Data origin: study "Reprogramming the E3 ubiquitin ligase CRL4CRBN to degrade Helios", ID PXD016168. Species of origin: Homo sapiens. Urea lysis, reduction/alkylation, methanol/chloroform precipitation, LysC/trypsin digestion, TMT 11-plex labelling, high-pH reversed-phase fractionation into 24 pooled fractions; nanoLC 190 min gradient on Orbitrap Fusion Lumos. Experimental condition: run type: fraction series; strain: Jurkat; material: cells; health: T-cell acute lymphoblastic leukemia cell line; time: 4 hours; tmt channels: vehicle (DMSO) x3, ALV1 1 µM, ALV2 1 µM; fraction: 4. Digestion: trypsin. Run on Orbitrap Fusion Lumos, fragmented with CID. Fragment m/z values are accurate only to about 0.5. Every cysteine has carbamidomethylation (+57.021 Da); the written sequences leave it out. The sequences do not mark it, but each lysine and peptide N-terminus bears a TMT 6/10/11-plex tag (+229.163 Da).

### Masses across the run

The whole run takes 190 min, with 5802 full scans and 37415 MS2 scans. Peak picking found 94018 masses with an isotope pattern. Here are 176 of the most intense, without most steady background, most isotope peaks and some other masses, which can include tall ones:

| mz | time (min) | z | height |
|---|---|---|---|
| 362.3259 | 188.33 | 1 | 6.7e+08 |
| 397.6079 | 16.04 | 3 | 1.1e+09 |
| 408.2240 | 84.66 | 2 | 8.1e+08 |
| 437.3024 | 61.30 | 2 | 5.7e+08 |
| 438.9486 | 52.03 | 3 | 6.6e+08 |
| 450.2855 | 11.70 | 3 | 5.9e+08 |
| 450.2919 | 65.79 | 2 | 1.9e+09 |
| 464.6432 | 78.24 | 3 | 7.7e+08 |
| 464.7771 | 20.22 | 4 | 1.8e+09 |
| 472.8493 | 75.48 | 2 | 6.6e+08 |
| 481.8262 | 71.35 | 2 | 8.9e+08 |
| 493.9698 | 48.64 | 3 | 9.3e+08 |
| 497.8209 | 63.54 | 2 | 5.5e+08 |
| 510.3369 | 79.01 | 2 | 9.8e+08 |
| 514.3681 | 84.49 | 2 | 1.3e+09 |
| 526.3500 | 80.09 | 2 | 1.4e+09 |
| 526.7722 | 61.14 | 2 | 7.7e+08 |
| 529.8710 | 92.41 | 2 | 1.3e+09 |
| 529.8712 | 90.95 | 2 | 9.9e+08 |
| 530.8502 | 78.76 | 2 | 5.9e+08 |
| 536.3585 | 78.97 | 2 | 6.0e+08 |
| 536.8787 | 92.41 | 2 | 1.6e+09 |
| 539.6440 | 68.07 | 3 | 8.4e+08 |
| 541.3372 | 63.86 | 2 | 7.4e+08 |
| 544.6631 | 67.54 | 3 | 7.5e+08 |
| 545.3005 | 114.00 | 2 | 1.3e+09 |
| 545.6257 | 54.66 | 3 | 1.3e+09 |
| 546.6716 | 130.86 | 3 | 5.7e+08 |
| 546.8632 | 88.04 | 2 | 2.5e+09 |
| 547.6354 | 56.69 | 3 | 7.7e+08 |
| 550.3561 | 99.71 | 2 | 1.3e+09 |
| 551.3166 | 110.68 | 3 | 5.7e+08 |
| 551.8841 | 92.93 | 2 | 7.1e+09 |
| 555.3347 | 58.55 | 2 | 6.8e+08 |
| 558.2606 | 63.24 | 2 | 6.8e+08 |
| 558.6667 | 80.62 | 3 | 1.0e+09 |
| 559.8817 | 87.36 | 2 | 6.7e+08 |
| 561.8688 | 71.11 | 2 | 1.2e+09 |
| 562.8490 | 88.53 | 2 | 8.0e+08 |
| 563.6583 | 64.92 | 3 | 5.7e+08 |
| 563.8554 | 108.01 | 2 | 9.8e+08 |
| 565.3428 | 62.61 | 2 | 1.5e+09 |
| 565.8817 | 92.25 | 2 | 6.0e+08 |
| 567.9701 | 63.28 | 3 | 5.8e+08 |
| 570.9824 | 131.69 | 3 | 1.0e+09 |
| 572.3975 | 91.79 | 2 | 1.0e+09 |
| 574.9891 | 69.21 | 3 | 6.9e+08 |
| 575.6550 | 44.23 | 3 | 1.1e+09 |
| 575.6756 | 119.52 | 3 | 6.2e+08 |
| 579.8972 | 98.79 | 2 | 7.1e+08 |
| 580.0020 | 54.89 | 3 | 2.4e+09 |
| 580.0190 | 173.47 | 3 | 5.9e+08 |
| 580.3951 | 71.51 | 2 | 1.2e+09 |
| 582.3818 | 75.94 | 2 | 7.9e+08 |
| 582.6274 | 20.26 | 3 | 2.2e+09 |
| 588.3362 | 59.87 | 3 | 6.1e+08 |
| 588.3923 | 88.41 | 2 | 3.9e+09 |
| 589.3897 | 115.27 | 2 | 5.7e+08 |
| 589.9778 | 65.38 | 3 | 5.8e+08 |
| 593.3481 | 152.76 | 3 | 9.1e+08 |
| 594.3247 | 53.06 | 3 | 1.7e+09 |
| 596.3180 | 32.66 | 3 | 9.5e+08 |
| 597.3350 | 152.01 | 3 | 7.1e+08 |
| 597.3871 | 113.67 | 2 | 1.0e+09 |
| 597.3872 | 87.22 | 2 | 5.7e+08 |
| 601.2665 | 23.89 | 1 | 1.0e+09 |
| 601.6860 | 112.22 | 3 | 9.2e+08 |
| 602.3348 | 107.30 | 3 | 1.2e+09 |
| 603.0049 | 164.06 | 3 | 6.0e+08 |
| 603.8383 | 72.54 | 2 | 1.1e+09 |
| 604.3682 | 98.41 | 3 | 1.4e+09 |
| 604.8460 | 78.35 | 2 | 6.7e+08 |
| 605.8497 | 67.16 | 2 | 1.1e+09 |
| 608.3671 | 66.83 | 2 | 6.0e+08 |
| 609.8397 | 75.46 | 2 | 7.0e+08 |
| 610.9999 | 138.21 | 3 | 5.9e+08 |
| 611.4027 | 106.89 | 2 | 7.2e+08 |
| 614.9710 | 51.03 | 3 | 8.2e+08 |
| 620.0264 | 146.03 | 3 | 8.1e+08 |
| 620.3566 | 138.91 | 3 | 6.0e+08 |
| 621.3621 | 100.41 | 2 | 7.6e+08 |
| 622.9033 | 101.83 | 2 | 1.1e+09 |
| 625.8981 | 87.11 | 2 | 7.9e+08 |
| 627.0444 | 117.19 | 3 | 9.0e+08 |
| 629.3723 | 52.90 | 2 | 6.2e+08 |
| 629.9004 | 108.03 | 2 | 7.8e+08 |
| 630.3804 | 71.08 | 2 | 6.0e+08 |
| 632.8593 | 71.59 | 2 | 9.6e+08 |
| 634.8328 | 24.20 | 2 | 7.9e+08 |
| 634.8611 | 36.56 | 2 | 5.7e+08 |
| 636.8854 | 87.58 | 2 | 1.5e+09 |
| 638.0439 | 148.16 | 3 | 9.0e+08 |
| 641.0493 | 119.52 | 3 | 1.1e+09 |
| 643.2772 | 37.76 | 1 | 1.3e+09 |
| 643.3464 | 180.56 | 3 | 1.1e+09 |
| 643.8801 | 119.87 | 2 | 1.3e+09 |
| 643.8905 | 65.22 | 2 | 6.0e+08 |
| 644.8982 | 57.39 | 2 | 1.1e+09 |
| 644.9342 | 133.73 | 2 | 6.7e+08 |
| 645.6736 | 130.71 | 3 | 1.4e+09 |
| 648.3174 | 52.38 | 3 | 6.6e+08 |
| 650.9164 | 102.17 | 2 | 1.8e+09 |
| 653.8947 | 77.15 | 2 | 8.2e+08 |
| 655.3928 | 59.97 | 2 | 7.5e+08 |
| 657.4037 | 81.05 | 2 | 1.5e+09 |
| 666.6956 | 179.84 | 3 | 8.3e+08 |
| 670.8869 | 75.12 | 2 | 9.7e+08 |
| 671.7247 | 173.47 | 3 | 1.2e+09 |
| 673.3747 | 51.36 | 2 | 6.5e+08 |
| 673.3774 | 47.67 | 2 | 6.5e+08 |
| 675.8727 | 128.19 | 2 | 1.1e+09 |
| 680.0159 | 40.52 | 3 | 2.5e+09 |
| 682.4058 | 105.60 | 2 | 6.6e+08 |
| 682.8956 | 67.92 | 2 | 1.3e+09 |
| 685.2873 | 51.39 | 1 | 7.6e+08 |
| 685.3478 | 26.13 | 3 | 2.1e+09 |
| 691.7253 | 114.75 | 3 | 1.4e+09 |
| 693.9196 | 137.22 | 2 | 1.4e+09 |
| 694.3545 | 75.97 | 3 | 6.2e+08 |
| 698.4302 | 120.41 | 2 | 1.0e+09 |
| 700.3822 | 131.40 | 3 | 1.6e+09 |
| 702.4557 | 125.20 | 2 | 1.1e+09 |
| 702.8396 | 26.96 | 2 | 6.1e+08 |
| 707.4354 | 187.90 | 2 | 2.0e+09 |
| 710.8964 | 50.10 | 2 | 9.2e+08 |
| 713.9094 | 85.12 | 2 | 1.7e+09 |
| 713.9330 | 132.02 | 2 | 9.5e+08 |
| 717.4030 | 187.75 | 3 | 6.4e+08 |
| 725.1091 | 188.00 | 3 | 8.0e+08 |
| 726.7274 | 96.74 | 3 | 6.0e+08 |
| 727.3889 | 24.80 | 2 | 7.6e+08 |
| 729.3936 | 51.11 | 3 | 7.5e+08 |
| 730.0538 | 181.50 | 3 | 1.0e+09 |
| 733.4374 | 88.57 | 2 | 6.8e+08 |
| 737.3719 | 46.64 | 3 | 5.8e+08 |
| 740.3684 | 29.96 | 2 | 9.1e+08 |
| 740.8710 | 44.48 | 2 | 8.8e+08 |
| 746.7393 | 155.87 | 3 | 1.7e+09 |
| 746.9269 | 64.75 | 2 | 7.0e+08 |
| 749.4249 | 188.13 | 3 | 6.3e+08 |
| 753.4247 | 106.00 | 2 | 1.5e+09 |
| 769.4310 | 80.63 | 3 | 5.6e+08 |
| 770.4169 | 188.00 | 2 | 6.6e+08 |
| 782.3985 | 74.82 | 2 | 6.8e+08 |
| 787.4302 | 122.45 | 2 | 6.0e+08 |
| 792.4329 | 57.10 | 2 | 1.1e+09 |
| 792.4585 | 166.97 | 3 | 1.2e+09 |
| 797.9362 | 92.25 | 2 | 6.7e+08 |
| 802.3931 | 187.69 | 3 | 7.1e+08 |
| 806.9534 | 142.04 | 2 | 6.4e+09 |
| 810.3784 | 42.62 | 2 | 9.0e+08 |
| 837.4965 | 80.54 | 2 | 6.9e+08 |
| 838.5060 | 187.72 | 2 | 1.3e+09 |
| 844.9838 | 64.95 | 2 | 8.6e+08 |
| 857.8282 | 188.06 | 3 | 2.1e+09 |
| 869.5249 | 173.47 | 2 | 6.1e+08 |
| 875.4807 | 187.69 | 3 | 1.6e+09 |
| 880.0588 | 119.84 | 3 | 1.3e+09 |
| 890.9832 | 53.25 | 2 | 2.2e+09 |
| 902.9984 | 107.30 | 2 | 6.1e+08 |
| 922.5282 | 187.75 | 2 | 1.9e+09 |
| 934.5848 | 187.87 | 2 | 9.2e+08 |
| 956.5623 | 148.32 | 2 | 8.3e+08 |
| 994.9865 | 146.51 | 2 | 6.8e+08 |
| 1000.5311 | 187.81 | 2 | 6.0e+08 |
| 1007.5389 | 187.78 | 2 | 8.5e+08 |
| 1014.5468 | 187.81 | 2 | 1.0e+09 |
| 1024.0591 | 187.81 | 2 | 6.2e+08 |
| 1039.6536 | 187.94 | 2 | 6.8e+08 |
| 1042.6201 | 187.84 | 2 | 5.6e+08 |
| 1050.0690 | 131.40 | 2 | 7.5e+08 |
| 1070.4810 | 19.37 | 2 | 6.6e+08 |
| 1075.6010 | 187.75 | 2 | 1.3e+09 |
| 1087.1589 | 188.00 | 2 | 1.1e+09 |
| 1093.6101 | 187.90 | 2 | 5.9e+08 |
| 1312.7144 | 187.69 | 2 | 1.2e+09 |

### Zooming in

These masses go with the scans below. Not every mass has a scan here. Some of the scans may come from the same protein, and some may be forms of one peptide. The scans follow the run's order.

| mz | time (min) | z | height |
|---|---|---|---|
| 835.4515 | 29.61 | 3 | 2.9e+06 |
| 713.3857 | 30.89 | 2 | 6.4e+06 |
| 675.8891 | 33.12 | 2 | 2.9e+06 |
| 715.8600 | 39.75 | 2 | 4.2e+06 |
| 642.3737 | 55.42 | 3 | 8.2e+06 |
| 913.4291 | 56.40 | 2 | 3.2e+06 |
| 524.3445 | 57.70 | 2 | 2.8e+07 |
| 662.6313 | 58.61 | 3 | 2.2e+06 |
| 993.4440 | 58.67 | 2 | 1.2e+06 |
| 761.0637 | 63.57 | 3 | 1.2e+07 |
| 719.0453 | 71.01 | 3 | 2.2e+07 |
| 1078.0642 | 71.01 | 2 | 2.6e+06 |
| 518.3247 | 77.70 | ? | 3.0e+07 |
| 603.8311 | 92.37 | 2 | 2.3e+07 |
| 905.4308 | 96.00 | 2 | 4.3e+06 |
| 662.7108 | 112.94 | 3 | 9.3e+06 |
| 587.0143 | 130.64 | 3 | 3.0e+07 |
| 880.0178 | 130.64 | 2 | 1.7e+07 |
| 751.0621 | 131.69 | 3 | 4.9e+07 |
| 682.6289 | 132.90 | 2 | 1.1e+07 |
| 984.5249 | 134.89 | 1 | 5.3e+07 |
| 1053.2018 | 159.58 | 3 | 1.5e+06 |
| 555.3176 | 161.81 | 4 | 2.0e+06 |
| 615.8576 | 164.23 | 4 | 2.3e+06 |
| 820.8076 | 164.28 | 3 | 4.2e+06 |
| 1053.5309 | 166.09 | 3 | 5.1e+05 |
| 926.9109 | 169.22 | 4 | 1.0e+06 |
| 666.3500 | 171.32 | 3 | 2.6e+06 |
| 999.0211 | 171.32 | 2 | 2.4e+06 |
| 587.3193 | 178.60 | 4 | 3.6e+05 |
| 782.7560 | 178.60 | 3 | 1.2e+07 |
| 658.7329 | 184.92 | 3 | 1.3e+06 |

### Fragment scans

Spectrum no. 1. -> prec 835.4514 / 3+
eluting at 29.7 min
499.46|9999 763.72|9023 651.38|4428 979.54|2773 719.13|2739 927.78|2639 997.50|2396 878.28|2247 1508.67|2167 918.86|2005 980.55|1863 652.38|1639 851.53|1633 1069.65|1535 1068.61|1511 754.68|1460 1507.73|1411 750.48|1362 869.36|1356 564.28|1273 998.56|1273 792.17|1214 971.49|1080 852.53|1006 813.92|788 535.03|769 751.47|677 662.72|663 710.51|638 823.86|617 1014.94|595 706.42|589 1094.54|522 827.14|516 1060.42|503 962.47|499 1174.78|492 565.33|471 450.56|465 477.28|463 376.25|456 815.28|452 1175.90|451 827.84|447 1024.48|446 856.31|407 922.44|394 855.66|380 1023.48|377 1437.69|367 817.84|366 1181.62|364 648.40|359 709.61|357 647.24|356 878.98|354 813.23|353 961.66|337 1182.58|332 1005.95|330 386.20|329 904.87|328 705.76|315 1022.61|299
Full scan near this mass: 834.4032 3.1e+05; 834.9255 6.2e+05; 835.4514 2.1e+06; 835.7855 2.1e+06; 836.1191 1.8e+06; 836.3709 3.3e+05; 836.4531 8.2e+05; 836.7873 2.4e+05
Ions assigned: 376.25 is y(1)+ +K; 477.28 is y(2)+ +T; 564.28 is y(3)+ +S; 651.38 is y(4)+ +S; 750.48 is y(5)+ +V; 851.53 is y(6)+ +T; 922.44 is y(7)+ +A; 979.54 is y(8)+ +G; 1094.54 is y(9)+ +N[+0.9840]; 1181.62 is y(10)+ +S; 719.13 is y(13)++ +PGT; 1507.73 is y(14)+ +A; 386.20 is b(1)+ +R; 997.50 is b(8)+; 499.46 is b(8)++; 1068.61 is b(9)+ +A; 763.72 is b(14)++; 792.17 is b(15)++ +G; 878.28 is b(17)++ +AT; 927.78 is b(18)++ +V; 971.49 is b(19)++ +S; 754.68 is y(14)++ or b(14)-H2O++; 869.36 is b(17)-H2O++ or b(17)-NH3++; 751.47 is y(5)+ M+1; 852.53 is y(6)+ M+1; 998.56 is b(8)+ M+1; 1182.58 is y(10)+ M+1
ID: RPVSGVGDAPGTSN[+0.9840]GATVSSTK (confidence 0.98)
From: Zinc finger protein 592 (ZNF592, Q92610)

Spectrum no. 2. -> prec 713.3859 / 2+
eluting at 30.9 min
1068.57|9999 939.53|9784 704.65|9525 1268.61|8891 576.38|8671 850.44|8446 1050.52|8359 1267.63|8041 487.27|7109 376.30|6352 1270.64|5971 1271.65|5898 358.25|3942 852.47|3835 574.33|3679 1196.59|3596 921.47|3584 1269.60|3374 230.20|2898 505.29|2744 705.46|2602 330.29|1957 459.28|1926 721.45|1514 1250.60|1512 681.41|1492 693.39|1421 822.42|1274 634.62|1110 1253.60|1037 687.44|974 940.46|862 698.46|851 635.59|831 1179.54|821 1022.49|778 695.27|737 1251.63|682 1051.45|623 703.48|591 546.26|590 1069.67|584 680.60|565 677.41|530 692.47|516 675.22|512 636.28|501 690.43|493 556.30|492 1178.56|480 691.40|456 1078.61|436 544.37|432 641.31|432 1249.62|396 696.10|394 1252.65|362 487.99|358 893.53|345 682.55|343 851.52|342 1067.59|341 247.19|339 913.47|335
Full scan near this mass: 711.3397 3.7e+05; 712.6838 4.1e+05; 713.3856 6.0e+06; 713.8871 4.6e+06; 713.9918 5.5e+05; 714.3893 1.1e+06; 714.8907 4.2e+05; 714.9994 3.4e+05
Ions assigned: 376.30 is y(1)+ +K; 505.29 is y(2)+ +E; 576.38 is y(3)+ +A; 705.46 is y(4)+ +E; 852.47 is y(5)+ +F; 939.53 is y(6)+ +S; 1068.57 is y(7)+ +E; 358.25 is b(1)+ +Q; 487.27 is b(2)+ +E; 574.33 is b(3)+ +S; 721.45 is b(4)+ +F; 850.44 is b(5)+ +E; 921.47 is b(6)+ +A; 1050.52 is b(7)+ +E; 687.44 is y(4)-H2O+; 556.30 is b(3)-H2O+; 703.48 is b(4)-H2O+; 330.29 is a(1)+; 459.28 is a(2)+; 546.26 is a(3)+; 693.39 is a(4)+; 822.42 is a(5)+; 893.53 is a(6)+; 1022.49 is a(7)+; 704.65 is p-H2O++; 851.52 is b(5)+ M+1; 940.46 is y(6)+ M+1; 1069.67 is y(7)+ M+1
ID: QESFEAEK (confidence 0.99)
From: Zinc finger protein 592 (ZNF592, Q92610)

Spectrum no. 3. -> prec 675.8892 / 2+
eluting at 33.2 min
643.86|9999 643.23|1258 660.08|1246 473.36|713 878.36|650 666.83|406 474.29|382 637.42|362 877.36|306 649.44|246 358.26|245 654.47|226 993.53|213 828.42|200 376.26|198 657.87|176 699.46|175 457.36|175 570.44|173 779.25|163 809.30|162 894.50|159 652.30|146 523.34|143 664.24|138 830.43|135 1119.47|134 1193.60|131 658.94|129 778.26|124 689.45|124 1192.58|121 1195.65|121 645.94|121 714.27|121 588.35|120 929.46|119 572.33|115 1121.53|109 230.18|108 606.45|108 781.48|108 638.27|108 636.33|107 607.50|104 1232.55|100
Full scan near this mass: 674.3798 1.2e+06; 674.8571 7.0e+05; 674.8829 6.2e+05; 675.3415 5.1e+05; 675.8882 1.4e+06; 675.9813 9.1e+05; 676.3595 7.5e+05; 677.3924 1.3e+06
Ions assigned: 993.53 is y(6)+; 877.36 is y(5)-NH3+; 666.83 is p-H2O++
ID: QVLEEM[+15.9949]K (confidence 0.90)
From: DNA replication complex GINS protein PSF1 (GINS1, Q14691)

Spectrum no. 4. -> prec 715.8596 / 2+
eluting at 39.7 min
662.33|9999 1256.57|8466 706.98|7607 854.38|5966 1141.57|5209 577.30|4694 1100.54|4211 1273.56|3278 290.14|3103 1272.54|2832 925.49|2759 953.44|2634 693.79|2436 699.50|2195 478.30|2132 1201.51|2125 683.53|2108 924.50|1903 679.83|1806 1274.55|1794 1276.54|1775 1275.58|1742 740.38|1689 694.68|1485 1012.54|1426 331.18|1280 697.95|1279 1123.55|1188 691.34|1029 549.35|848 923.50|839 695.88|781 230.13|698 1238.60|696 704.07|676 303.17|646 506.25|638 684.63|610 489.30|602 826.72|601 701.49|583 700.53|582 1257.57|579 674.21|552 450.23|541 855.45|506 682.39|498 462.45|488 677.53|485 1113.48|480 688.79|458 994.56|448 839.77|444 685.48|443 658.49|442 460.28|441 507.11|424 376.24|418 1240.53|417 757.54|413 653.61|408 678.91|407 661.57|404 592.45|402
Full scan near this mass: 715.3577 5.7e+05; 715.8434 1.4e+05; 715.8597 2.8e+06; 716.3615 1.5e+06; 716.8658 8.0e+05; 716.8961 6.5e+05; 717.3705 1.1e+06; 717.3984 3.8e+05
Ions assigned: 290.14 is y(2)+ +DR; 506.25 is y(4)+ +SE; 691.34 is y(6)+ +NA; 854.38 is y(7)+ +Y; 953.44 is y(8)+ +V; 1100.54 is y(9)+ +F; 331.18 is b(1)+ +T; 478.30 is b(2)+ +F; 740.38 is b(4)+ +VY; 925.49 is b(6)+ +NA; 1012.54 is b(7)+ +S; 1141.57 is b(8)+ +E; 1256.57 is b(9)+ +D; 674.21 is y(6)-NH3+; 460.28 is b(2)-H2O+; 994.56 is b(7)-H2O+; 1123.55 is b(8)-H2O+; 1238.60 is b(9)-H2O+; 303.17 is a(1)+; 450.23 is a(2)+; 549.35 is a(3)+; 1113.48 is a(8)+; 577.30 is b(3)+ or y(5)+; 706.98 is p-H2O++; 855.45 is y(7)+ M+1; 1257.57 is b(9)+ M+1
ID: TFVYNASEDR (confidence 0.99)
From: Deubiquitinating protein VCPIP1 (VCPIP1, Q96JH7)

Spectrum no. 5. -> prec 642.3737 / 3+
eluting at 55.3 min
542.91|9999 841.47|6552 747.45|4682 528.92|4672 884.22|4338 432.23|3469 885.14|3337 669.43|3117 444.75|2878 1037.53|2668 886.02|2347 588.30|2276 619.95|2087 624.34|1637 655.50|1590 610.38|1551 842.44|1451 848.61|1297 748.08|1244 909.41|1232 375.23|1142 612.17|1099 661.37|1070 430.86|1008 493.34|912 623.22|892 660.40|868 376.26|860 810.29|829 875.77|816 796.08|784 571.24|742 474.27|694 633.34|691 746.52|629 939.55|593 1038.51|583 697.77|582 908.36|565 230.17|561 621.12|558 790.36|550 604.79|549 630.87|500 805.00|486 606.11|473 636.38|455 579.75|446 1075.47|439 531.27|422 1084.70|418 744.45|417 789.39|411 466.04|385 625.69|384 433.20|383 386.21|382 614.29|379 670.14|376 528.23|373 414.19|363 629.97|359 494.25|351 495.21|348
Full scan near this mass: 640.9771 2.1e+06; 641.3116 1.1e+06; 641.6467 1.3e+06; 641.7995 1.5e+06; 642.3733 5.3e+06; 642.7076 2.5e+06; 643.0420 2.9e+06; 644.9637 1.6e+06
Ions assigned: 588.30 is y(5)+; 744.45 is y(7)+ +GV; 841.47 is y(8)+ +P; 1037.53 is y(10)+ +PV; 747.45 is y(12)++ +VK; 805.00 is y(13)++ +D; 432.23 is b(2)+ +SD; 531.27 is b(3)+ +V; 444.75 is b(4)++ +K; 493.34 is b(5)++ +P; 1084.70 is b(6)+ +V; 542.91 is b(6)++; 619.95 is b(8)++ +PG; 746.52 is b(11)++ +VPG; 474.27 is y(4)-NH3+; 571.24 is y(5)-NH3+; 414.19 is b(2)-H2O+; 660.40 is b(9)-H2O++; 669.43 is b(9)++ or y(6)-H2O+; 433.20 is b(2)+ M+1; 842.44 is y(8)+ M+1; 1038.51 is y(10)+ M+1
ID: SDVKPVPGVPGVCR (confidence 0.99)
From: E3 ubiquitin-protein ligase DTX1 (DTX1, Q86Y01)

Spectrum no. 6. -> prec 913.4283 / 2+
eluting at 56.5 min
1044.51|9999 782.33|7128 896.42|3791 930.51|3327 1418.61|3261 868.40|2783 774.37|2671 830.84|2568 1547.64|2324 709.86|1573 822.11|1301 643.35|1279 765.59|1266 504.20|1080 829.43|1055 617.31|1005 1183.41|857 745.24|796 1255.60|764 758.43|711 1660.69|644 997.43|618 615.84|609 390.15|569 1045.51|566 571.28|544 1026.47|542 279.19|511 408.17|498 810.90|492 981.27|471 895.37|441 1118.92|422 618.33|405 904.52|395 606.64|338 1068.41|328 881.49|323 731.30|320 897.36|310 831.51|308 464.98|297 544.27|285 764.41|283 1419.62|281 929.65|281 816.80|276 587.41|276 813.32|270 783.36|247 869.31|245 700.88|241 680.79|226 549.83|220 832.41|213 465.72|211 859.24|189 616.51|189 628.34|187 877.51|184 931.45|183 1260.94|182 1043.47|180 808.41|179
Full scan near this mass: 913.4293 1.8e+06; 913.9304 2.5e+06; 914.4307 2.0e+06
Ions assigned: 279.19 is y(2)+ +IM[+15.9949]; 408.17 is y(3)+ +E; 571.28 is y(4)+ +Y; 782.33 is y(6)+ +PN; 896.42 is y(7)+ +N; 997.43 is y(8)+ +T; 1068.41 is y(9)+ +A; 1183.41 is y(10)+ +D; 544.27 is b(3)+ +AQD; 643.35 is b(4)+ +V; 758.43 is b(5)+ +D; 829.43 is b(6)+ +A; 930.51 is b(7)+ +T; 1044.51 is b(8)+ +N; 1255.60 is b(10)+ +PN; 1418.61 is b(11)+ +Y; 1547.64 is b(12)+ +E; 1660.69 is b(13)+ +I; 390.15 is y(3)-H2O+; 764.41 is y(6)-H2O+; 1026.47 is b(8)-H2O+; 904.52 is p-H2O++; 783.36 is y(6)+ M+1; 897.36 is y(7)+ M+1; 931.45 is b(7)+ M+1; 1045.51 is b(8)+ M+1; 1419.62 is b(11)+ M+1
ID: AQDVDATNPNYEIM[+15.9949] (confidence 0.99)
From: Kinesin-like protein KIF2A (KIF2A, O00139)

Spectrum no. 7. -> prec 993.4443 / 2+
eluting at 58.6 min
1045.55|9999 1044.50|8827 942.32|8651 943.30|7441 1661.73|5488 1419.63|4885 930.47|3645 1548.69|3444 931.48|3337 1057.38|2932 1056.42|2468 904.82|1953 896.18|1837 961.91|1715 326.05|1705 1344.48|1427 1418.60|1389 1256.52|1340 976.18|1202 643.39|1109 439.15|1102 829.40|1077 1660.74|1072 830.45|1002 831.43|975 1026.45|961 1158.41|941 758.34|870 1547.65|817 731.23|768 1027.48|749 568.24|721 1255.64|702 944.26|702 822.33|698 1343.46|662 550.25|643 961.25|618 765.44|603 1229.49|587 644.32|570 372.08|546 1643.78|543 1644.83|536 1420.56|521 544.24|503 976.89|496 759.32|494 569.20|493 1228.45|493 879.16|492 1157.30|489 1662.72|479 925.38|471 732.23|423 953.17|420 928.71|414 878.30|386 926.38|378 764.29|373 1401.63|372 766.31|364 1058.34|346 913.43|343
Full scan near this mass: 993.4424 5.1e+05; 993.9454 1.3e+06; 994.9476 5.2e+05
Against scan 6, the neutral mass is about 160.03 Da heavier. Recurring here: that scan's b(5)+, b(6)+, b(7)+, b(8)+, b(10)+, b(11)+, b(12)+ and b(13)+. Moved by the same mass: that scan's y(2)+ to 439.15 (y(3)+ here), y(3)+ to 568.24 (y(4)+ here), y(4)+ to 731.23 (y(5)+ here), y(6)+ to 942.32 (y(7)+ here), y(7)+ to 1056.42 (y(8)+ here).
Ions assigned: 326.05 is y(2)+ +M[+15.9949]C; 439.15 is y(3)+ +I; 568.24 is y(4)+ +E; 731.23 is y(5)+ +Y; 942.32 is y(7)+ +PN; 1056.42 is y(8)+ +N; 1157.30 is y(9)+ +T; 1228.45 is y(10)+ +A; 1343.46 is y(11)+ +D; 544.24 is b(3)+ +AQD; 643.39 is b(4)+ +V; 758.34 is b(5)+ +D; 829.40 is b(6)+ +A; 930.47 is b(7)+ +T; 1044.50 is b(8)+ +N; 1255.64 is b(10)+ +PN; 1418.60 is b(11)+ +Y; 1547.65 is b(12)+ +E; 1660.74 is b(13)+ +I; 550.25 is y(4)-H2O+; 925.38 is y(7)-NH3+; 913.43 is b(7)-NH3+; 1026.45 is b(8)-H2O+; 1401.63 is b(11)-NH3+; 1643.78 is b(13)-NH3+; 644.32 is b(4)+ M+1; 732.23 is y(5)+ M+1; 759.32 is b(5)+ M+1; 1644.83 is b(13)-NH3+ M+1
ID: AQDVDATNPNYEIM[+15.9949]C (confidence 0.99)
From: Kinesin-like protein KIF2A (KIF2A, O00139)

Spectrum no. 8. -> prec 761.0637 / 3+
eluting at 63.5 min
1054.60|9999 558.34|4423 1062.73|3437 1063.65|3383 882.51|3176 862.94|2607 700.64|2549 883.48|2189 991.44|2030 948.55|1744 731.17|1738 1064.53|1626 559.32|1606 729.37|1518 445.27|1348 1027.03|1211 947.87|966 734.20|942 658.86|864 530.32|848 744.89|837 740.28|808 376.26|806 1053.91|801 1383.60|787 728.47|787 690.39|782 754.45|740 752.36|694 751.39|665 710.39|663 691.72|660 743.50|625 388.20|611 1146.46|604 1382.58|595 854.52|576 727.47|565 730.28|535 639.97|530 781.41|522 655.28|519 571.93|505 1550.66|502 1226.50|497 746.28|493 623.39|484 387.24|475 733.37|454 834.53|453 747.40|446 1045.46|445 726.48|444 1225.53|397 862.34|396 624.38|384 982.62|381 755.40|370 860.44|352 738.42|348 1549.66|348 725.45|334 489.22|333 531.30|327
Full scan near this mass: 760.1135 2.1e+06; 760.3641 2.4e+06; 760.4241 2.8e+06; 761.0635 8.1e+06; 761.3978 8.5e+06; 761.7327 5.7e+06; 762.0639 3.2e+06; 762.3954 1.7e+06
Ions assigned: 387.24 is y(3)+ +PDR; 727.47 is y(6)+ +SPR; 982.62 is y(9)+ +ALA; 571.93 is y(10)++ +C; 700.64 is y(12)++ +PC; 862.34 is y(15)++ +PVQ; 991.44 is y(18)++ +SGL; 388.20 is b(2)+ +AS; 445.27 is b(3)+ +G; 558.34 is b(4)+ +L; 754.45 is b(6)+ +PV; 882.51 is b(7)+ +Q; 1053.91 is b(18)++; 623.39 is y(5)-NH3+; 710.39 is y(6)-NH3+; 781.41 is y(7)-NH3+; 1382.58 is y(12)-NH3+; 733.37 is b(12)-H2O++; 530.32 is a(4)+; 726.48 is a(6)+; 947.87 is b(16)++ or y(17)++; 559.32 is b(4)+ M+1; 755.40 is b(6)+ M+1; 883.48 is b(7)+ M+1
ID: ASGLPVQPCCALASPRPDR (confidence 0.99)
From: Protein mono-ADP-ribosyltransferase PARP10 (PARP10, Q53GL7)

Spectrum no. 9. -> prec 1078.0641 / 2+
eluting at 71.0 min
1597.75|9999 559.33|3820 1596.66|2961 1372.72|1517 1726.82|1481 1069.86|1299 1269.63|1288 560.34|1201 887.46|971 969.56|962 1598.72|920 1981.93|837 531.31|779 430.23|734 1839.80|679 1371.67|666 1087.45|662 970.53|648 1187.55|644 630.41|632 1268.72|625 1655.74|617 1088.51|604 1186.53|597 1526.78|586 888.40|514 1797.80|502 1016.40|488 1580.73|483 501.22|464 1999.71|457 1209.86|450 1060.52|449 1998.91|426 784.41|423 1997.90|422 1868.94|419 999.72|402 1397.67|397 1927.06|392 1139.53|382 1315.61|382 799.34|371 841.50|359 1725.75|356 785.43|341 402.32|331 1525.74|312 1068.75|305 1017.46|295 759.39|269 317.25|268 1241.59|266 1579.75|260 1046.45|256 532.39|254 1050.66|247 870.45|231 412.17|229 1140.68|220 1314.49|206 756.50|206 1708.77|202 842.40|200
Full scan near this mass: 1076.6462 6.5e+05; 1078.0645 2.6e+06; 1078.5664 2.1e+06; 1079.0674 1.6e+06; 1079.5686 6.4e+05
Ions assigned: 501.22 is y(5)+; 630.41 is y(6)+ +E; 759.39 is y(7)+ +E; 887.46 is y(8)+ +Q; 1016.40 is y(9)+ +E; 1087.45 is y(10)+ +A; 1186.53 is y(11)+ +V; 1371.67 is y(13)+ +GQ; 1596.66 is y(15)+ +PQ; 317.25 is b(1)+ +S; 559.33 is b(3)+ +LE; 784.41 is b(5)+ +PQ; 841.50 is b(6)+ +G; 969.56 is b(7)+ +Q; 1068.75 is b(8)+ +V; 1139.53 is b(9)+ +A; 1268.72 is b(10)+ +E; 1525.74 is b(12)+ +QE; 870.45 is y(8)-NH3+; 1579.75 is y(15)-NH3+; 1050.66 is b(8)-H2O+; 402.32 is a(2)+; 531.31 is a(3)+; 756.50 is a(5)+; 1069.86 is p-NH3++; 560.34 is b(3)+ M+1; 842.40 is b(6)+ M+1; 888.40 is y(8)+ M+1; 970.53 is b(7)+ M+1; 1017.46 is y(9)+ M+1; 1140.68 is b(9)+ M+1
ID: SLEPQGQVAEQEEAAALR (confidence 0.99)
From: Protein mono-ADP-ribosyltransferase PARP10 (PARP10, Q53GL7)

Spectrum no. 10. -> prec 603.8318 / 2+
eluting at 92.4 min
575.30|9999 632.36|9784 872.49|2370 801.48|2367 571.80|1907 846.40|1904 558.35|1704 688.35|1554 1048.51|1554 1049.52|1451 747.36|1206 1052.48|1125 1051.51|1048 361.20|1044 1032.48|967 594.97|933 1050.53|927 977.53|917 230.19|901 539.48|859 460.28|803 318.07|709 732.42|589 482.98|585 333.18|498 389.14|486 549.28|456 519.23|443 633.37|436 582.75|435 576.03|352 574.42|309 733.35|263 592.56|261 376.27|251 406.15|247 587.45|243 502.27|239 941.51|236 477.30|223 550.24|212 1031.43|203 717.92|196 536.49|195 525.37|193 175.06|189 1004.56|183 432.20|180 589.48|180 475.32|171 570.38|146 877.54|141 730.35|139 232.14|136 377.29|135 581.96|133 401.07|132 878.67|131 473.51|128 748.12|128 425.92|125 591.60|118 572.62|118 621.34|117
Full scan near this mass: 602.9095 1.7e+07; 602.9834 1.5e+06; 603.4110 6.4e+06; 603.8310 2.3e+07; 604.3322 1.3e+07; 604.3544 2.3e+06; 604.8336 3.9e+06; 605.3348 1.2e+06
Ions assigned: 406.15 is y(3)+ +ACR; 519.23 is y(4)+ +L; 632.36 is y(5)+ +I; 747.36 is y(6)+ +D; 846.40 is y(7)+ +V; 361.20 is b(1)+ +M; 460.28 is b(2)+ +V; 575.30 is b(3)+ +D; 688.35 is b(4)+ +I; 801.48 is b(5)+ +L; 872.49 is b(6)+ +A; 1032.48 is b(7)+ +C; 318.07 is y(2)-NH3+; 389.14 is y(3)-NH3+; 502.27 is y(4)-NH3+; 333.18 is a(1)+; 594.97 is p-H2O++; 633.37 is y(5)+ M+1
ID: MVDILACR (confidence 0.99)
From: Huntingtin (HTT, P42858)

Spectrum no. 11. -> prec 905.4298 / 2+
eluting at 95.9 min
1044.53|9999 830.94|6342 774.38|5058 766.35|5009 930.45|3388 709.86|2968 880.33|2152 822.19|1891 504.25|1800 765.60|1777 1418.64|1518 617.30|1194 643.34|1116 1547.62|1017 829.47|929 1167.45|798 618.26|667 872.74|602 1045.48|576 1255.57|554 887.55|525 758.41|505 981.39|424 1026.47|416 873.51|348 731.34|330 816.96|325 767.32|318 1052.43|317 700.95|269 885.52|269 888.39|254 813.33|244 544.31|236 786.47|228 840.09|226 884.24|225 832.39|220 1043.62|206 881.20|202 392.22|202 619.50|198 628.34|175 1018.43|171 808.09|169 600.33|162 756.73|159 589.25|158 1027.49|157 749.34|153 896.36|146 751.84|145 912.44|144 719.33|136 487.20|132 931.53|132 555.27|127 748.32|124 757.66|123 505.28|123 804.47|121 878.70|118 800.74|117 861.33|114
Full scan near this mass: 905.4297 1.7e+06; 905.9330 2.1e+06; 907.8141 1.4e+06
Relative to scan 6, the neutral mass is about 16.00 Da lighter. Recurring here: scan 6's b(4)+, b(5)+, b(6)+, b(7)+, b(8)+, b(10)+, b(11)+ and b(12)+. Shifted by that mass: that scan's y(3)+ to 392.22, y(4)+ to 555.27, y(6)+ to 766.35, y(7)+ to 880.33, y(8)+ to 981.39.
Ions assigned: 392.22 is y(3)+ +EIM; 555.27 is y(4)+ +Y; 766.35 is y(6)+ +PN; 880.33 is y(7)+ +N; 981.39 is y(8)+ +T; 1052.43 is y(9)+ +A; 1167.45 is y(10)+ +D; 544.31 is b(3)+ +AQD; 643.34 is b(4)+ +V; 758.41 is b(5)+ +D; 829.47 is b(6)+ +A; 930.45 is b(7)+ +T; 1044.53 is b(8)+ +N; 1255.57 is b(10)+ +PN; 1418.64 is b(11)+ +Y; 1547.62 is b(12)+ +E; 912.44 is b(7)-H2O+; 1026.47 is b(8)-H2O+; 767.32 is y(6)+ M+1; 881.20 is y(7)+ M+1; 931.53 is b(7)+ M+1; 1045.48 is b(8)+ M+1
ID: AQDVDATNPNYEIM (confidence 0.99)
From: Kinesin-like protein KIF2A (KIF2A, O00139)

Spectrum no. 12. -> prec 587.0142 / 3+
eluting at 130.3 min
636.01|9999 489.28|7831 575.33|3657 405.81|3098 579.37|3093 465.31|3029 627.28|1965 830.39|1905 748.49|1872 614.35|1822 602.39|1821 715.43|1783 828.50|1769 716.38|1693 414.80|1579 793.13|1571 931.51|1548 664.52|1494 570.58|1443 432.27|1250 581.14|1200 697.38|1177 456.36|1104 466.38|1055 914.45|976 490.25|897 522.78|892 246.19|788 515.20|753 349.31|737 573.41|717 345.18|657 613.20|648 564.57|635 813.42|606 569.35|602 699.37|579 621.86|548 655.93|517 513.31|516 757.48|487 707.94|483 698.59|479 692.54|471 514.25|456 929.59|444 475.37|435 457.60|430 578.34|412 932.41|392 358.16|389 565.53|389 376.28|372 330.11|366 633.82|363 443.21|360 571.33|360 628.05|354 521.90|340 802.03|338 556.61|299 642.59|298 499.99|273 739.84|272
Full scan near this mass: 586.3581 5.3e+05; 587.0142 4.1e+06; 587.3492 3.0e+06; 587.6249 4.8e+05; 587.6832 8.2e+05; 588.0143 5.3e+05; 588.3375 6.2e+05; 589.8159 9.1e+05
Ions assigned: 246.19 is y(2)+ +AR; 345.18 is y(3)+ +V; 432.27 is y(4)+ +S; 489.28 is y(5)+ +G; 602.39 is y(6)+ +I; 830.39 is y(8)+ +NN; 931.51 is y(9)+ +T; 573.41 is y(11)++ +TI; 614.35 is b(4)+; 715.43 is b(5)+ +T; 828.50 is b(6)+ +I; 414.80 is b(6)++; 929.59 is b(7)+ +T; 465.31 is b(7)++; 579.37 is b(9)++ +NN; 636.01 is b(10)++ +I; 664.52 is b(11)++ +G; 707.94 is b(12)++ +S; 757.48 is b(13)++ +V; 793.13 is b(14)++ +A; 813.42 is y(8)-NH3+; 914.45 is y(9)-NH3+; 697.38 is b(5)-H2O+; 456.36 is b(7)-H2O++; 570.58 is b(9)-H2O++; 748.49 is b(13)-H2O++; 522.78 is y(10)++ or b(8)++; 581.14 is p-H2O+++; 490.25 is y(5)+ M+1; 932.41 is y(9)+ M+1
ID: ATLVTITNNIGSVAR (confidence 0.99)
From: Pantothenate kinase 3 (PANK3, Q9H999)

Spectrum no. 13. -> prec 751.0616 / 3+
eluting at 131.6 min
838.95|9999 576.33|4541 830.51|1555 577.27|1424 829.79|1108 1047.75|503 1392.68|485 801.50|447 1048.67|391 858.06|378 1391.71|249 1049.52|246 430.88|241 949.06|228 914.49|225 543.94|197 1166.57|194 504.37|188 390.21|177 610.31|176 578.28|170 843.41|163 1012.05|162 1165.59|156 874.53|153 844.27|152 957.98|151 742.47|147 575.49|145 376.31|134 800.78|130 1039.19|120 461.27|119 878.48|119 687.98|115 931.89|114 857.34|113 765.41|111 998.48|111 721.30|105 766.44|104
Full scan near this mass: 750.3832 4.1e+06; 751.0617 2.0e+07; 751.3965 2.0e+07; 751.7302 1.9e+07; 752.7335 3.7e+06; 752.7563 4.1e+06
Ions assigned: 1391.71 is y(12)+; 838.95 is y(14)++ +QR; 576.33 is b(3)+ +CAD; 829.79 is y(14)-H2O++ or y(14)-NH3++; 577.27 is b(3)+ M+1
ID: CADQRPESSLLNLISYR (confidence 0.99)
From: Tuberin (TSC2, P49815)

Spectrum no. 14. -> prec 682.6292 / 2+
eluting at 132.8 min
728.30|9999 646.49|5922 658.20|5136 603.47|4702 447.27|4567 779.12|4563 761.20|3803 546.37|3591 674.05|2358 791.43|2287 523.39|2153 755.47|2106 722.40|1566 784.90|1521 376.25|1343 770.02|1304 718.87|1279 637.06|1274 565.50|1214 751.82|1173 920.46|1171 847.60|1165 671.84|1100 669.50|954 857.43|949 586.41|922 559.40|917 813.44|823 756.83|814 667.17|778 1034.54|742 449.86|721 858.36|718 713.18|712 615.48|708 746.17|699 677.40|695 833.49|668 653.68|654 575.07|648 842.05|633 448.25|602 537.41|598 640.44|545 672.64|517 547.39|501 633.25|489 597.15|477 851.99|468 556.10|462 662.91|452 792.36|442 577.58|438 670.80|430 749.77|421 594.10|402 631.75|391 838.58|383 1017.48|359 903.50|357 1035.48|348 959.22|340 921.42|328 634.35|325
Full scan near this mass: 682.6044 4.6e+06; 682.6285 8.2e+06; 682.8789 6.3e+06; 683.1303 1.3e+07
Ions assigned: no ion series assigned
ID: no reliable match

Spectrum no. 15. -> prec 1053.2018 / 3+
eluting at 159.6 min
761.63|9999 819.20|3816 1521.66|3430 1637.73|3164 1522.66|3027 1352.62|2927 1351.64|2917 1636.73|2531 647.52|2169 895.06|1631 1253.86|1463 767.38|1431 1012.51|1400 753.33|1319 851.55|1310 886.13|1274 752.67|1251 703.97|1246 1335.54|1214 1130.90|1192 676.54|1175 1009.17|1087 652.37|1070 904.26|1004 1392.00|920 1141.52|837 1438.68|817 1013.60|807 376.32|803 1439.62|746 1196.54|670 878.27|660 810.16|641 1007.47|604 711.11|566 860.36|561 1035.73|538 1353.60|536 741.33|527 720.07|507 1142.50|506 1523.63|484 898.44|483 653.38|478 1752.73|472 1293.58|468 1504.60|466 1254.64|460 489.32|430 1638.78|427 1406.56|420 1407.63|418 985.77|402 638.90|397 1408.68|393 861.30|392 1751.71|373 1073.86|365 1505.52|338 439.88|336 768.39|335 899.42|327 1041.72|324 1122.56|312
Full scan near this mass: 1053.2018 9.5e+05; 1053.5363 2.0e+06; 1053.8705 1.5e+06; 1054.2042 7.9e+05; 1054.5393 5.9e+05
Ions assigned: 376.32 is y(1)+ +K; 489.32 is y(2)+ +I; 652.37 is y(3)+ +Y; 767.38 is y(4)+ +D; 898.44 is y(5)+ +M; 1012.51 is y(6)+ +N; 1141.52 is y(7)+ +E; 1351.64 is y(9)+ +PL; 676.54 is y(9)++; 1438.68 is y(10)+ +S; 1636.73 is y(12)+ +PT; 819.20 is y(12)++; 1751.71 is y(13)+ +D; 741.33 is b(5)+; 439.88 is b(6)++ +H; 1007.47 is b(7)+ +E; 1293.58 is b(10)+ +NGD; 647.52 is b(10)++; 1406.56 is b(11)+ +L; 703.97 is b(11)++; 1521.66 is b(12)+ +D; 761.63 is b(12)++; 904.26 is b(15)++ +PTS; 1009.17 is b(17)++ +PL; 1130.90 is b(19)++ +EN; 1196.54 is b(20)++ +M; 1253.86 is b(21)++ +D; 1335.54 is b(22)++ +Y; 1392.00 is b(23)++ +I; 851.55 is b(14)-H2O++; 895.06 is b(15)-H2O++; 653.38 is y(3)+ M+1; 768.39 is y(4)+ M+1; 899.42 is y(5)+ M+1; 1013.60 is y(6)+ M+1; 1142.50 is y(7)+ M+1; 1352.62 is y(9)+ M+1; 1407.63 is b(11)+ M+1; 1439.62 is y(10)+ M+1; 1522.66 is b(12)+ M+1; 1637.73 is y(12)+ M+1; 1752.73 is y(13)+ M+1
ID: LLNGNHENGDLDPTSPLENMDYIK (confidence 0.99)
From: Activating transcription factor 7-interacting protein 1 (ATF7IP, Q6VMQ6)

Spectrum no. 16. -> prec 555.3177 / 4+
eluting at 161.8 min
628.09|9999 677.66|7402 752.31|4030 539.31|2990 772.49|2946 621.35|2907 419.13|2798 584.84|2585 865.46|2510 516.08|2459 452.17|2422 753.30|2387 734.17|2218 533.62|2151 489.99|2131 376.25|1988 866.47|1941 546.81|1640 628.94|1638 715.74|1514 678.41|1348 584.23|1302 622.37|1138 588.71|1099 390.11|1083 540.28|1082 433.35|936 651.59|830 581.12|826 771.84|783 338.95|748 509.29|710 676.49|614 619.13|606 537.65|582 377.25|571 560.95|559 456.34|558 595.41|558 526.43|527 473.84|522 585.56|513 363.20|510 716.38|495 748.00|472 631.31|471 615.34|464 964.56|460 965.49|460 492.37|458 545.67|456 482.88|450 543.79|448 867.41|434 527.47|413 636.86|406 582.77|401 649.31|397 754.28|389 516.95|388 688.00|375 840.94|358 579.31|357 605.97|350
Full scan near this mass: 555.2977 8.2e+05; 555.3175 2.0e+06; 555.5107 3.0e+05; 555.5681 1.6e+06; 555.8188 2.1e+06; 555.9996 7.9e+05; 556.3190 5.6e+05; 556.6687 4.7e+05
Ions assigned: 376.25 is y(1)+ +K; 539.31 is y(2)+ +Y; 676.49 is y(3)+ +H; 516.08 is y(6)++ +IQL; 584.84 is y(7)++ +H; 390.11 is y(7)+++; 628.09 is y(8)++ +S; 419.13 is y(8)+++; 677.66 is y(9)++ +V; 452.17 is y(9)+++; 734.17 is y(10)++ +L; 533.62 is y(11)+++ +M; 492.37 is b(2)+ +VY; 621.35 is b(3)+ +E; 752.31 is b(4)+ +M; 865.46 is b(5)+ +L; 433.35 is b(5)++; 964.56 is b(6)+ +V; 651.59 is b(9)++ +SHI; 715.74 is b(10)++ +Q; 377.25 is y(1)+ M+1; 540.28 is y(2)+ M+1; 622.37 is b(3)+ M+1; 753.30 is b(4)+ M+1
ID: VYEMLVSHIQLHYK (confidence 0.99)
From: Tuberin (TSC2, P49815)

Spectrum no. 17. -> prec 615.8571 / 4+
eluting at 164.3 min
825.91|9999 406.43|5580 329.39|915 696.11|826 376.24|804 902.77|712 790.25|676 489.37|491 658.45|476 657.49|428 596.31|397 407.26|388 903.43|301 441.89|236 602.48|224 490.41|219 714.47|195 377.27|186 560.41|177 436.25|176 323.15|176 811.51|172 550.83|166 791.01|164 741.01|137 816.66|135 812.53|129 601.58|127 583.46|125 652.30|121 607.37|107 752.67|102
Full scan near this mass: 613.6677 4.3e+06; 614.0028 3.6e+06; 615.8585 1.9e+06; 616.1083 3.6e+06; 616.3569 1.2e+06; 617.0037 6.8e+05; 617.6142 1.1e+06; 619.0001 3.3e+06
Ions assigned: 376.24 is y(1)+ +K; 489.37 is y(2)+ +I; 657.49 is y(4)+ +PA; 406.43 is y(6)++ +PG; 441.89 is y(7)++ +A; 790.25 is b(12)++; 825.91 is b(13)++ +A; 902.77 is b(15)++ +PG; 329.39 is y(4)++ or b(1)+; 377.27 is y(1)+ M+1; 490.41 is y(2)+ M+1
ID: VINICAHVLDDVAPGPAIK (confidence 0.99)
From: Huntingtin (HTT, P42858)

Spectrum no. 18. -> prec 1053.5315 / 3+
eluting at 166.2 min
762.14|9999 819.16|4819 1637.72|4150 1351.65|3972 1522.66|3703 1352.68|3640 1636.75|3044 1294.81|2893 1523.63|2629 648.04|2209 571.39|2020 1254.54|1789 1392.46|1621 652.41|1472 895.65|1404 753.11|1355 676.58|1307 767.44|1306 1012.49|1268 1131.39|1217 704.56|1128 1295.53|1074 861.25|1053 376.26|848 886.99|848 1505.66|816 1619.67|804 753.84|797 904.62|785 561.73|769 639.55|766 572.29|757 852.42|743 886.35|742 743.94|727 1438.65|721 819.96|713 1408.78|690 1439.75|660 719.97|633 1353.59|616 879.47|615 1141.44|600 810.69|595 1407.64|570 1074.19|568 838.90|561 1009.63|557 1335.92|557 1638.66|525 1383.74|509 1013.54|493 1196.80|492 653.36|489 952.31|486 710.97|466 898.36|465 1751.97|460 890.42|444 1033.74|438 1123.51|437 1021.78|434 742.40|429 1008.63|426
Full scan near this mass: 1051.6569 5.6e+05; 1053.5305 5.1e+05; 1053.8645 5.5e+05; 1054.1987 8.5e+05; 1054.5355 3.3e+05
Against scan 15, the neutral mass is about 0.99 Da heavier. Recurring here: that scan's y(6)+, y(7)+, y(9)+, y(9)++, y(10)+, y(12)+, y(12)++ and y(13)+.
Ions assigned: 376.26 is y(1)+ +K; 652.41 is y(3)+ +YI; 767.44 is y(4)+ +D; 898.36 is y(5)+ +M; 1012.49 is y(6)+ +N; 1141.44 is y(7)+ +E; 1351.65 is y(9)+ +PL; 676.58 is y(9)++; 1438.65 is y(10)+ +S; 719.97 is y(10)++; 1636.75 is y(12)+ +PT; 819.16 is y(12)++; 1751.97 is y(13)+ +D; 1294.81 is y(21)++; 1408.78 is y(23)++ +LN[+0.9840]; 742.40 is b(5)+; 879.47 is b(6)+ +H; 1008.63 is b(7)+ +E; 561.73 is b(8)++ +N; 648.04 is b(10)++ +GD; 1407.64 is b(11)+ +L; 704.56 is b(11)++; 1522.66 is b(12)+ +D; 762.14 is b(12)++; 1619.67 is b(13)+ +P; 861.25 is b(14)++ +T; 904.62 is b(15)++ +S; 1009.63 is b(17)++ +PL; 1074.19 is b(18)++ +E; 1196.80 is b(20)++ +NM; 1392.46 is b(23)++ +DYI; 1123.51 is y(7)-H2O+; 1505.66 is b(12)-NH3+; 753.11 is b(12)-H2O++; 895.65 is b(15)-H2O++; 571.39 is b(3)+ or y(7)++; 1131.39 is b(19)++ or y(18)-H2O++; 1254.54 is y(8)+ or b(21)++; 653.36 is y(3)+ M+1; 1013.54 is y(6)+ M+1; 1352.68 is y(9)+ M+1; 1439.75 is y(10)+ M+1; 1523.63 is b(12)+ M+1
ID: LLN[+0.9840]GNHENGDLDPTSPLENMDYIK (confidence 0.95)
From: Activating transcription factor 7-interacting protein 1 (ATF7IP, Q6VMQ6)

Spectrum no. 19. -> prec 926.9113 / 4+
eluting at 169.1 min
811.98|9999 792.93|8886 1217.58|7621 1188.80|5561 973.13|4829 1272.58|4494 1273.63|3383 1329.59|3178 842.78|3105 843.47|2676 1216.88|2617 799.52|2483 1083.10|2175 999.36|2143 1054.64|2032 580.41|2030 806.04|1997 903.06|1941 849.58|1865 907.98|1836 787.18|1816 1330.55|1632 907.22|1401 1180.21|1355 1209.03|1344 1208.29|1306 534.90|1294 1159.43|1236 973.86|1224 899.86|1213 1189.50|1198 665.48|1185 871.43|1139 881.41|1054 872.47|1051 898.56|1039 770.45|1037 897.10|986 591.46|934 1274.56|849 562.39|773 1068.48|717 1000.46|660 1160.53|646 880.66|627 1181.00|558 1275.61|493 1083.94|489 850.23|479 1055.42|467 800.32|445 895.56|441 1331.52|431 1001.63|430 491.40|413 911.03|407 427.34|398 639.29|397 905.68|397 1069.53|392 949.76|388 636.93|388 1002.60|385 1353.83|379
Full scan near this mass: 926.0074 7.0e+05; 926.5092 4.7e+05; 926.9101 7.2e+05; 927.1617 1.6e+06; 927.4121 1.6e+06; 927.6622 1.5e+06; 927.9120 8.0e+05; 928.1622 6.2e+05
Ions assigned: 842.78 is y(12)++; 907.22 is y(13)++ +E; 973.13 is y(14)++ +M; 1054.64 is y(15)++ +Y; 1083.10 is y(16)++ +G; 1188.80 is y(18)++ +PN; 792.93 is y(18)+++; 1216.88 is y(19)++ +G; 811.98 is y(19)+++; 849.58 is y(20)+++ +I; 1353.83 is y(21)++ +C; 903.06 is y(21)+++; 639.29 is b(3)+ +FFD; 770.45 is b(4)+ +M; 871.43 is b(5)+ +T; 999.36 is b(6)+ +Q; 1159.43 is b(7)+ +C; 1272.58 is b(8)+ +I; 1329.59 is b(9)+ +G; 665.48 is b(9)++; 799.52 is b(12)++ +PNG; 898.56 is y(13)-H2O++; 580.41 is b(7)++ or y(8)-H2O++; 1000.46 is b(6)+ M+1; 1330.55 is b(9)+ M+1
ID: FFDMTQCIGPNGYMEPYCSTACMNSHK (confidence 0.90)
From: Zinc finger MYM-type protein 2 (ZMYM2, Q9UBW7)

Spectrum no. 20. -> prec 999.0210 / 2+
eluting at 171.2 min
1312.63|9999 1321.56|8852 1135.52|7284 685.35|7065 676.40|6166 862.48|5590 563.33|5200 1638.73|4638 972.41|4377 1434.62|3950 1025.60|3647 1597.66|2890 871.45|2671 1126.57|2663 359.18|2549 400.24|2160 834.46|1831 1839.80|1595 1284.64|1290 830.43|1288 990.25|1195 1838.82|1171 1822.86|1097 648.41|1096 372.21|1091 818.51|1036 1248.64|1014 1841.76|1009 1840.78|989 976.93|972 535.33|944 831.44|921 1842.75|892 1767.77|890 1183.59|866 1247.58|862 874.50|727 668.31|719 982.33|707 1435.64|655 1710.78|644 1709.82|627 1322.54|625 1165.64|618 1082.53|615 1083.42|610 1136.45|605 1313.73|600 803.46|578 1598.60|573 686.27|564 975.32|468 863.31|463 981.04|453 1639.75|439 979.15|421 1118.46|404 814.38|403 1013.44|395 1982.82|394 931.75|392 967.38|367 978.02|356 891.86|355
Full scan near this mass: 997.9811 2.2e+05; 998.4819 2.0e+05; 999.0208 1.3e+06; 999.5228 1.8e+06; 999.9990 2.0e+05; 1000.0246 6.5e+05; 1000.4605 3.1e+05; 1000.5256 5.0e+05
Ions assigned: 359.18 is y(3)+ +ALR; 685.35 is y(6)+ +PND; 814.38 is y(7)+ +E; 871.45 is y(8)+ +G; 972.41 is y(9)+ +T; 1135.52 is y(10)+ +Y; 1321.56 is y(11)+ +W; 1434.62 is y(12)+ +L; 1597.66 is y(13)+ +Y; 400.24 is b(2)+ +GL; 563.33 is b(3)+ +Y; 676.40 is b(4)+ +L; 862.48 is b(5)+ +W; 1025.60 is b(6)+ +Y; 1126.57 is b(7)+ +T; 1183.59 is b(8)+ +G; 1312.63 is b(9)+ +E; 1638.73 is b(12)+ +PND; 1709.82 is b(13)+ +A; 1822.86 is b(14)+ +L; 668.31 is y(6)-NH3+; 1118.46 is y(10)-NH3+; 1165.64 is b(8)-H2O+; 372.21 is a(2)+; 535.33 is a(3)+; 648.41 is a(4)+; 834.46 is a(5)+; 1284.64 is a(9)+; 990.25 is p-H2O++; 686.27 is y(6)+ M+1; 863.31 is b(5)+ M+1; 1136.45 is y(10)+ M+1; 1313.73 is b(9)+ M+1; 1322.54 is y(11)+ M+1; 1435.64 is y(12)+ M+1; 1598.60 is y(13)+ M+1; 1639.75 is b(12)+ M+1
ID: GLYLWYTGEPNDALR (confidence 0.99)
From: Tetratricopeptide repeat protein 21B (TTC21B, Q7Z4L5)

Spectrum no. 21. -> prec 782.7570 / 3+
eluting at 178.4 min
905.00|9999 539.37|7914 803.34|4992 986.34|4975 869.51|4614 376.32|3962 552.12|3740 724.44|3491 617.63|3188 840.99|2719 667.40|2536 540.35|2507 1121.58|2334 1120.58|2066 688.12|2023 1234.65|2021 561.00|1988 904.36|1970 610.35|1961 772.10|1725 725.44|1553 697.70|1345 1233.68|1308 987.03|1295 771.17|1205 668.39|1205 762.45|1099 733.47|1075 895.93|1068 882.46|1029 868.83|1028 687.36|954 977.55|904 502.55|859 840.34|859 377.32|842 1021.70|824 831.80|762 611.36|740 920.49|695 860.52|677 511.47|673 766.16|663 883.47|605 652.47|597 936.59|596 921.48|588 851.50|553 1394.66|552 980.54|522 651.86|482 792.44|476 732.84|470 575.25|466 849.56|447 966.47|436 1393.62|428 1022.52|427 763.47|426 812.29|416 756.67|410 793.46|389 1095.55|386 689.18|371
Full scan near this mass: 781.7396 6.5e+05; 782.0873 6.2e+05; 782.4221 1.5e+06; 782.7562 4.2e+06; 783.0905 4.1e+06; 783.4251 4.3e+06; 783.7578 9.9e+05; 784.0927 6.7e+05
Ions assigned: 376.32 is y(1)+ +K; 539.37 is y(2)+ +Y; 610.35 is y(3)+ +A; 667.40 is y(4)+ +G; 724.44 is y(5)+ +G; 882.46 is y(7)+ +TG; 792.44 is b(5)+; 920.49 is b(6)+ +Q; 1021.70 is b(7)+ +T; 1120.58 is b(8)+ +V; 561.00 is b(8)++; 1233.68 is b(9)+ +L; 617.63 is b(9)++; 1393.62 is b(10)+ +C; 697.70 is b(10)++; 732.84 is b(11)++ +A; 840.34 is b(14)++ +TGG; 868.83 is b(15)++ +G; 904.36 is b(16)++ +A; 986.34 is b(17)++ +Y; 936.59 is y(8)-NH3+; 1095.55 is y(9)-H2O+; 895.93 is b(16)-H2O++ or b(16)-NH3++; 377.32 is y(1)+ M+1; 540.35 is y(2)+ M+1; 611.36 is y(3)+ M+1; 668.39 is y(4)+ M+1; 725.44 is y(5)+ M+1; 883.47 is y(7)+ M+1; 1022.52 is b(7)+ M+1
ID: NFSTLQTVLCATGGGAYK (confidence 0.99)
From: Pantothenate kinase 3 (PANK3, Q9H999)

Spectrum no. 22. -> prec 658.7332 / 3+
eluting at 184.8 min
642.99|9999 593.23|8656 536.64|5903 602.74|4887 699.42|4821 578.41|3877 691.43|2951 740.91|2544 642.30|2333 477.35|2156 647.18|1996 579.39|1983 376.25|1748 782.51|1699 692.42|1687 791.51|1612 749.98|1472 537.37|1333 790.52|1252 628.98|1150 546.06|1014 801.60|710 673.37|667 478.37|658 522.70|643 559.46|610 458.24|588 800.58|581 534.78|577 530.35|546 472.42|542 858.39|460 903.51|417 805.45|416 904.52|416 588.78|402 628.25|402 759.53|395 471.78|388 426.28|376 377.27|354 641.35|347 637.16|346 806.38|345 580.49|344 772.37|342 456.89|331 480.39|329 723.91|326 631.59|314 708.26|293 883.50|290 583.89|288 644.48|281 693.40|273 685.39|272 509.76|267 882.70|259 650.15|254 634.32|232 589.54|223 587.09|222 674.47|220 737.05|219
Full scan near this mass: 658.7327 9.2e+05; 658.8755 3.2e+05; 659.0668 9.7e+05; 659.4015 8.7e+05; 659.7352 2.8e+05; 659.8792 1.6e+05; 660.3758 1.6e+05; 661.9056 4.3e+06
Ions assigned: 376.25 is y(1)+ +K; 477.35 is y(2)+ +T; 578.41 is y(3)+ +T; 691.43 is y(4)+ +L; 790.52 is y(5)+ +V; 903.51 is y(6)+ +L; 805.45 is b(4)+; 536.64 is b(6)++ +HE; 593.23 is b(7)++ +L; 642.30 is b(8)++ or b(3)+; 740.91 is b(10)-H2O++ or b(10)-NH3++; 377.27 is y(1)+ M+1; 478.37 is y(2)+ M+1; 579.39 is y(3)+ M+1; 692.42 is y(4)+ M+1
ID: WLLYHELVLTTK (confidence 0.99)
From: Pre-mRNA-splicing factor ATP-dependent RNA helicase DHX16 (DHX16, O60231)

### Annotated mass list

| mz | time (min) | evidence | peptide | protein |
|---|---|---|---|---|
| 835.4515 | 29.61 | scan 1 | RPVSGVGDAPGTSN[+0.9840]GATVSSTK | ZNF592 |
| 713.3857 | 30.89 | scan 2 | QESFEAEK | ZNF592 |
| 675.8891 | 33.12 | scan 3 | QVLEEM[+15.9949]K | GINS1 |
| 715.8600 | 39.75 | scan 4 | TFVYNASEDR | VCPIP1 |
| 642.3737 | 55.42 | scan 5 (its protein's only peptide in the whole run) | SDVKPVPGVPGVCR | DTX1 (rests on one peptide) |
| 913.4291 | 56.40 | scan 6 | AQDVDATNPNYEIM[+15.9949] | KIF2A |
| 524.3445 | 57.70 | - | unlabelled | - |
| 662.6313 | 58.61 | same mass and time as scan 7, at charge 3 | AQDVDATNPNYEIM[+15.9949]C | KIF2A |
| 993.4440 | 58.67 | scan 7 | AQDVDATNPNYEIM[+15.9949]C | KIF2A |
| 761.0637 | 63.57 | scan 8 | ASGLPVQPCCALASPRPDR | PARP10 |
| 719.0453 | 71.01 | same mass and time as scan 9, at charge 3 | SLEPQGQVAEQEEAAALR | PARP10 |
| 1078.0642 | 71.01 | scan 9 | SLEPQGQVAEQEEAAALR | PARP10 |
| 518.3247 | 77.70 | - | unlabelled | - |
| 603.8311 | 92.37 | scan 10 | MVDILACR | HTT |
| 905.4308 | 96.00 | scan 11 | AQDVDATNPNYEIM | KIF2A |
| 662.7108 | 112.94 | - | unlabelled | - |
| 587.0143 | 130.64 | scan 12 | ATLVTITNNIGSVAR | PANK3 |
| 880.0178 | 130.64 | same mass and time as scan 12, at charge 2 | ATLVTITNNIGSVAR | PANK3 |
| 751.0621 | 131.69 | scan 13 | CADQRPESSLLNLISYR | TSC2 |
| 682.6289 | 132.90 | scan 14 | unlabelled | - |
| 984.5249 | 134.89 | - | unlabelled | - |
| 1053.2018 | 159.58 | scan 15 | LLNGNHENGDLDPTSPLENMDYIK | ATF7IP |
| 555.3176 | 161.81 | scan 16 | VYEMLVSHIQLHYK | TSC2 |
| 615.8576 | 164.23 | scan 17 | VINICAHVLDDVAPGPAIK | HTT |
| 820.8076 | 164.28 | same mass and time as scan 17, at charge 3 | VINICAHVLDDVAPGPAIK | HTT |
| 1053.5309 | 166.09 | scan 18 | LLN[+0.9840]GNHENGDLDPTSPLENMDYIK | ATF7IP |
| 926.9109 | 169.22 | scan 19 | FFDMTQCIGPNGYMEPYCSTACMNSHK | ZMYM2 |
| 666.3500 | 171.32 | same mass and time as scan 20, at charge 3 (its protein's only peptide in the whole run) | GLYLWYTGEPNDALR | TTC21B (rests on one peptide) |
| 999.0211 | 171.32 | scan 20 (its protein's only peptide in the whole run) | GLYLWYTGEPNDALR | TTC21B (rests on one peptide) |
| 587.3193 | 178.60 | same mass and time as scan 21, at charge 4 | NFSTLQTVLCATGGGAYK | PANK3 |
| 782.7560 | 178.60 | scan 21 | NFSTLQTVLCATGGGAYK | PANK3 |
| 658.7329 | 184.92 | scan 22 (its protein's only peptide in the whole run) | WLLYHELVLTTK | DHX16 (rests on one peptide) |

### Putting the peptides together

- Scans 1 and 2: 2 peptides of Zinc finger protein 592 (ZNF592, Q92610). These scans cover residues 76-83 and 1097-1118 of its 1267 residues.
- Scans 6, 7 and 11: 2 peptides of Kinesin-like protein KIF2A (KIF2A, O00139). These scans cover residues 185-199 of its 706 residues.
- Scans 8 and 9: 2 peptides of Protein mono-ADP-ribosyltransferase PARP10 (PARP10, Q53GL7). These scans cover residues 115-133 and 663-680 of its 1025 residues.
- Scans 10 and 17: 2 peptides of Huntingtin (HTT, P42858). These scans cover residues 1148-1166 and 2007-2014 of its 3142 residues.
- Scans 12 and 21: 2 peptides of Pantothenate kinase 3 (PANK3, Q9H999). These scans cover residues 103-120 and 292-306 of its 370 residues.
- Scans 13 and 16: 2 peptides of Tuberin (TSC2, P49815). These scans cover residues 414-430 and 586-599 of its 1807 residues.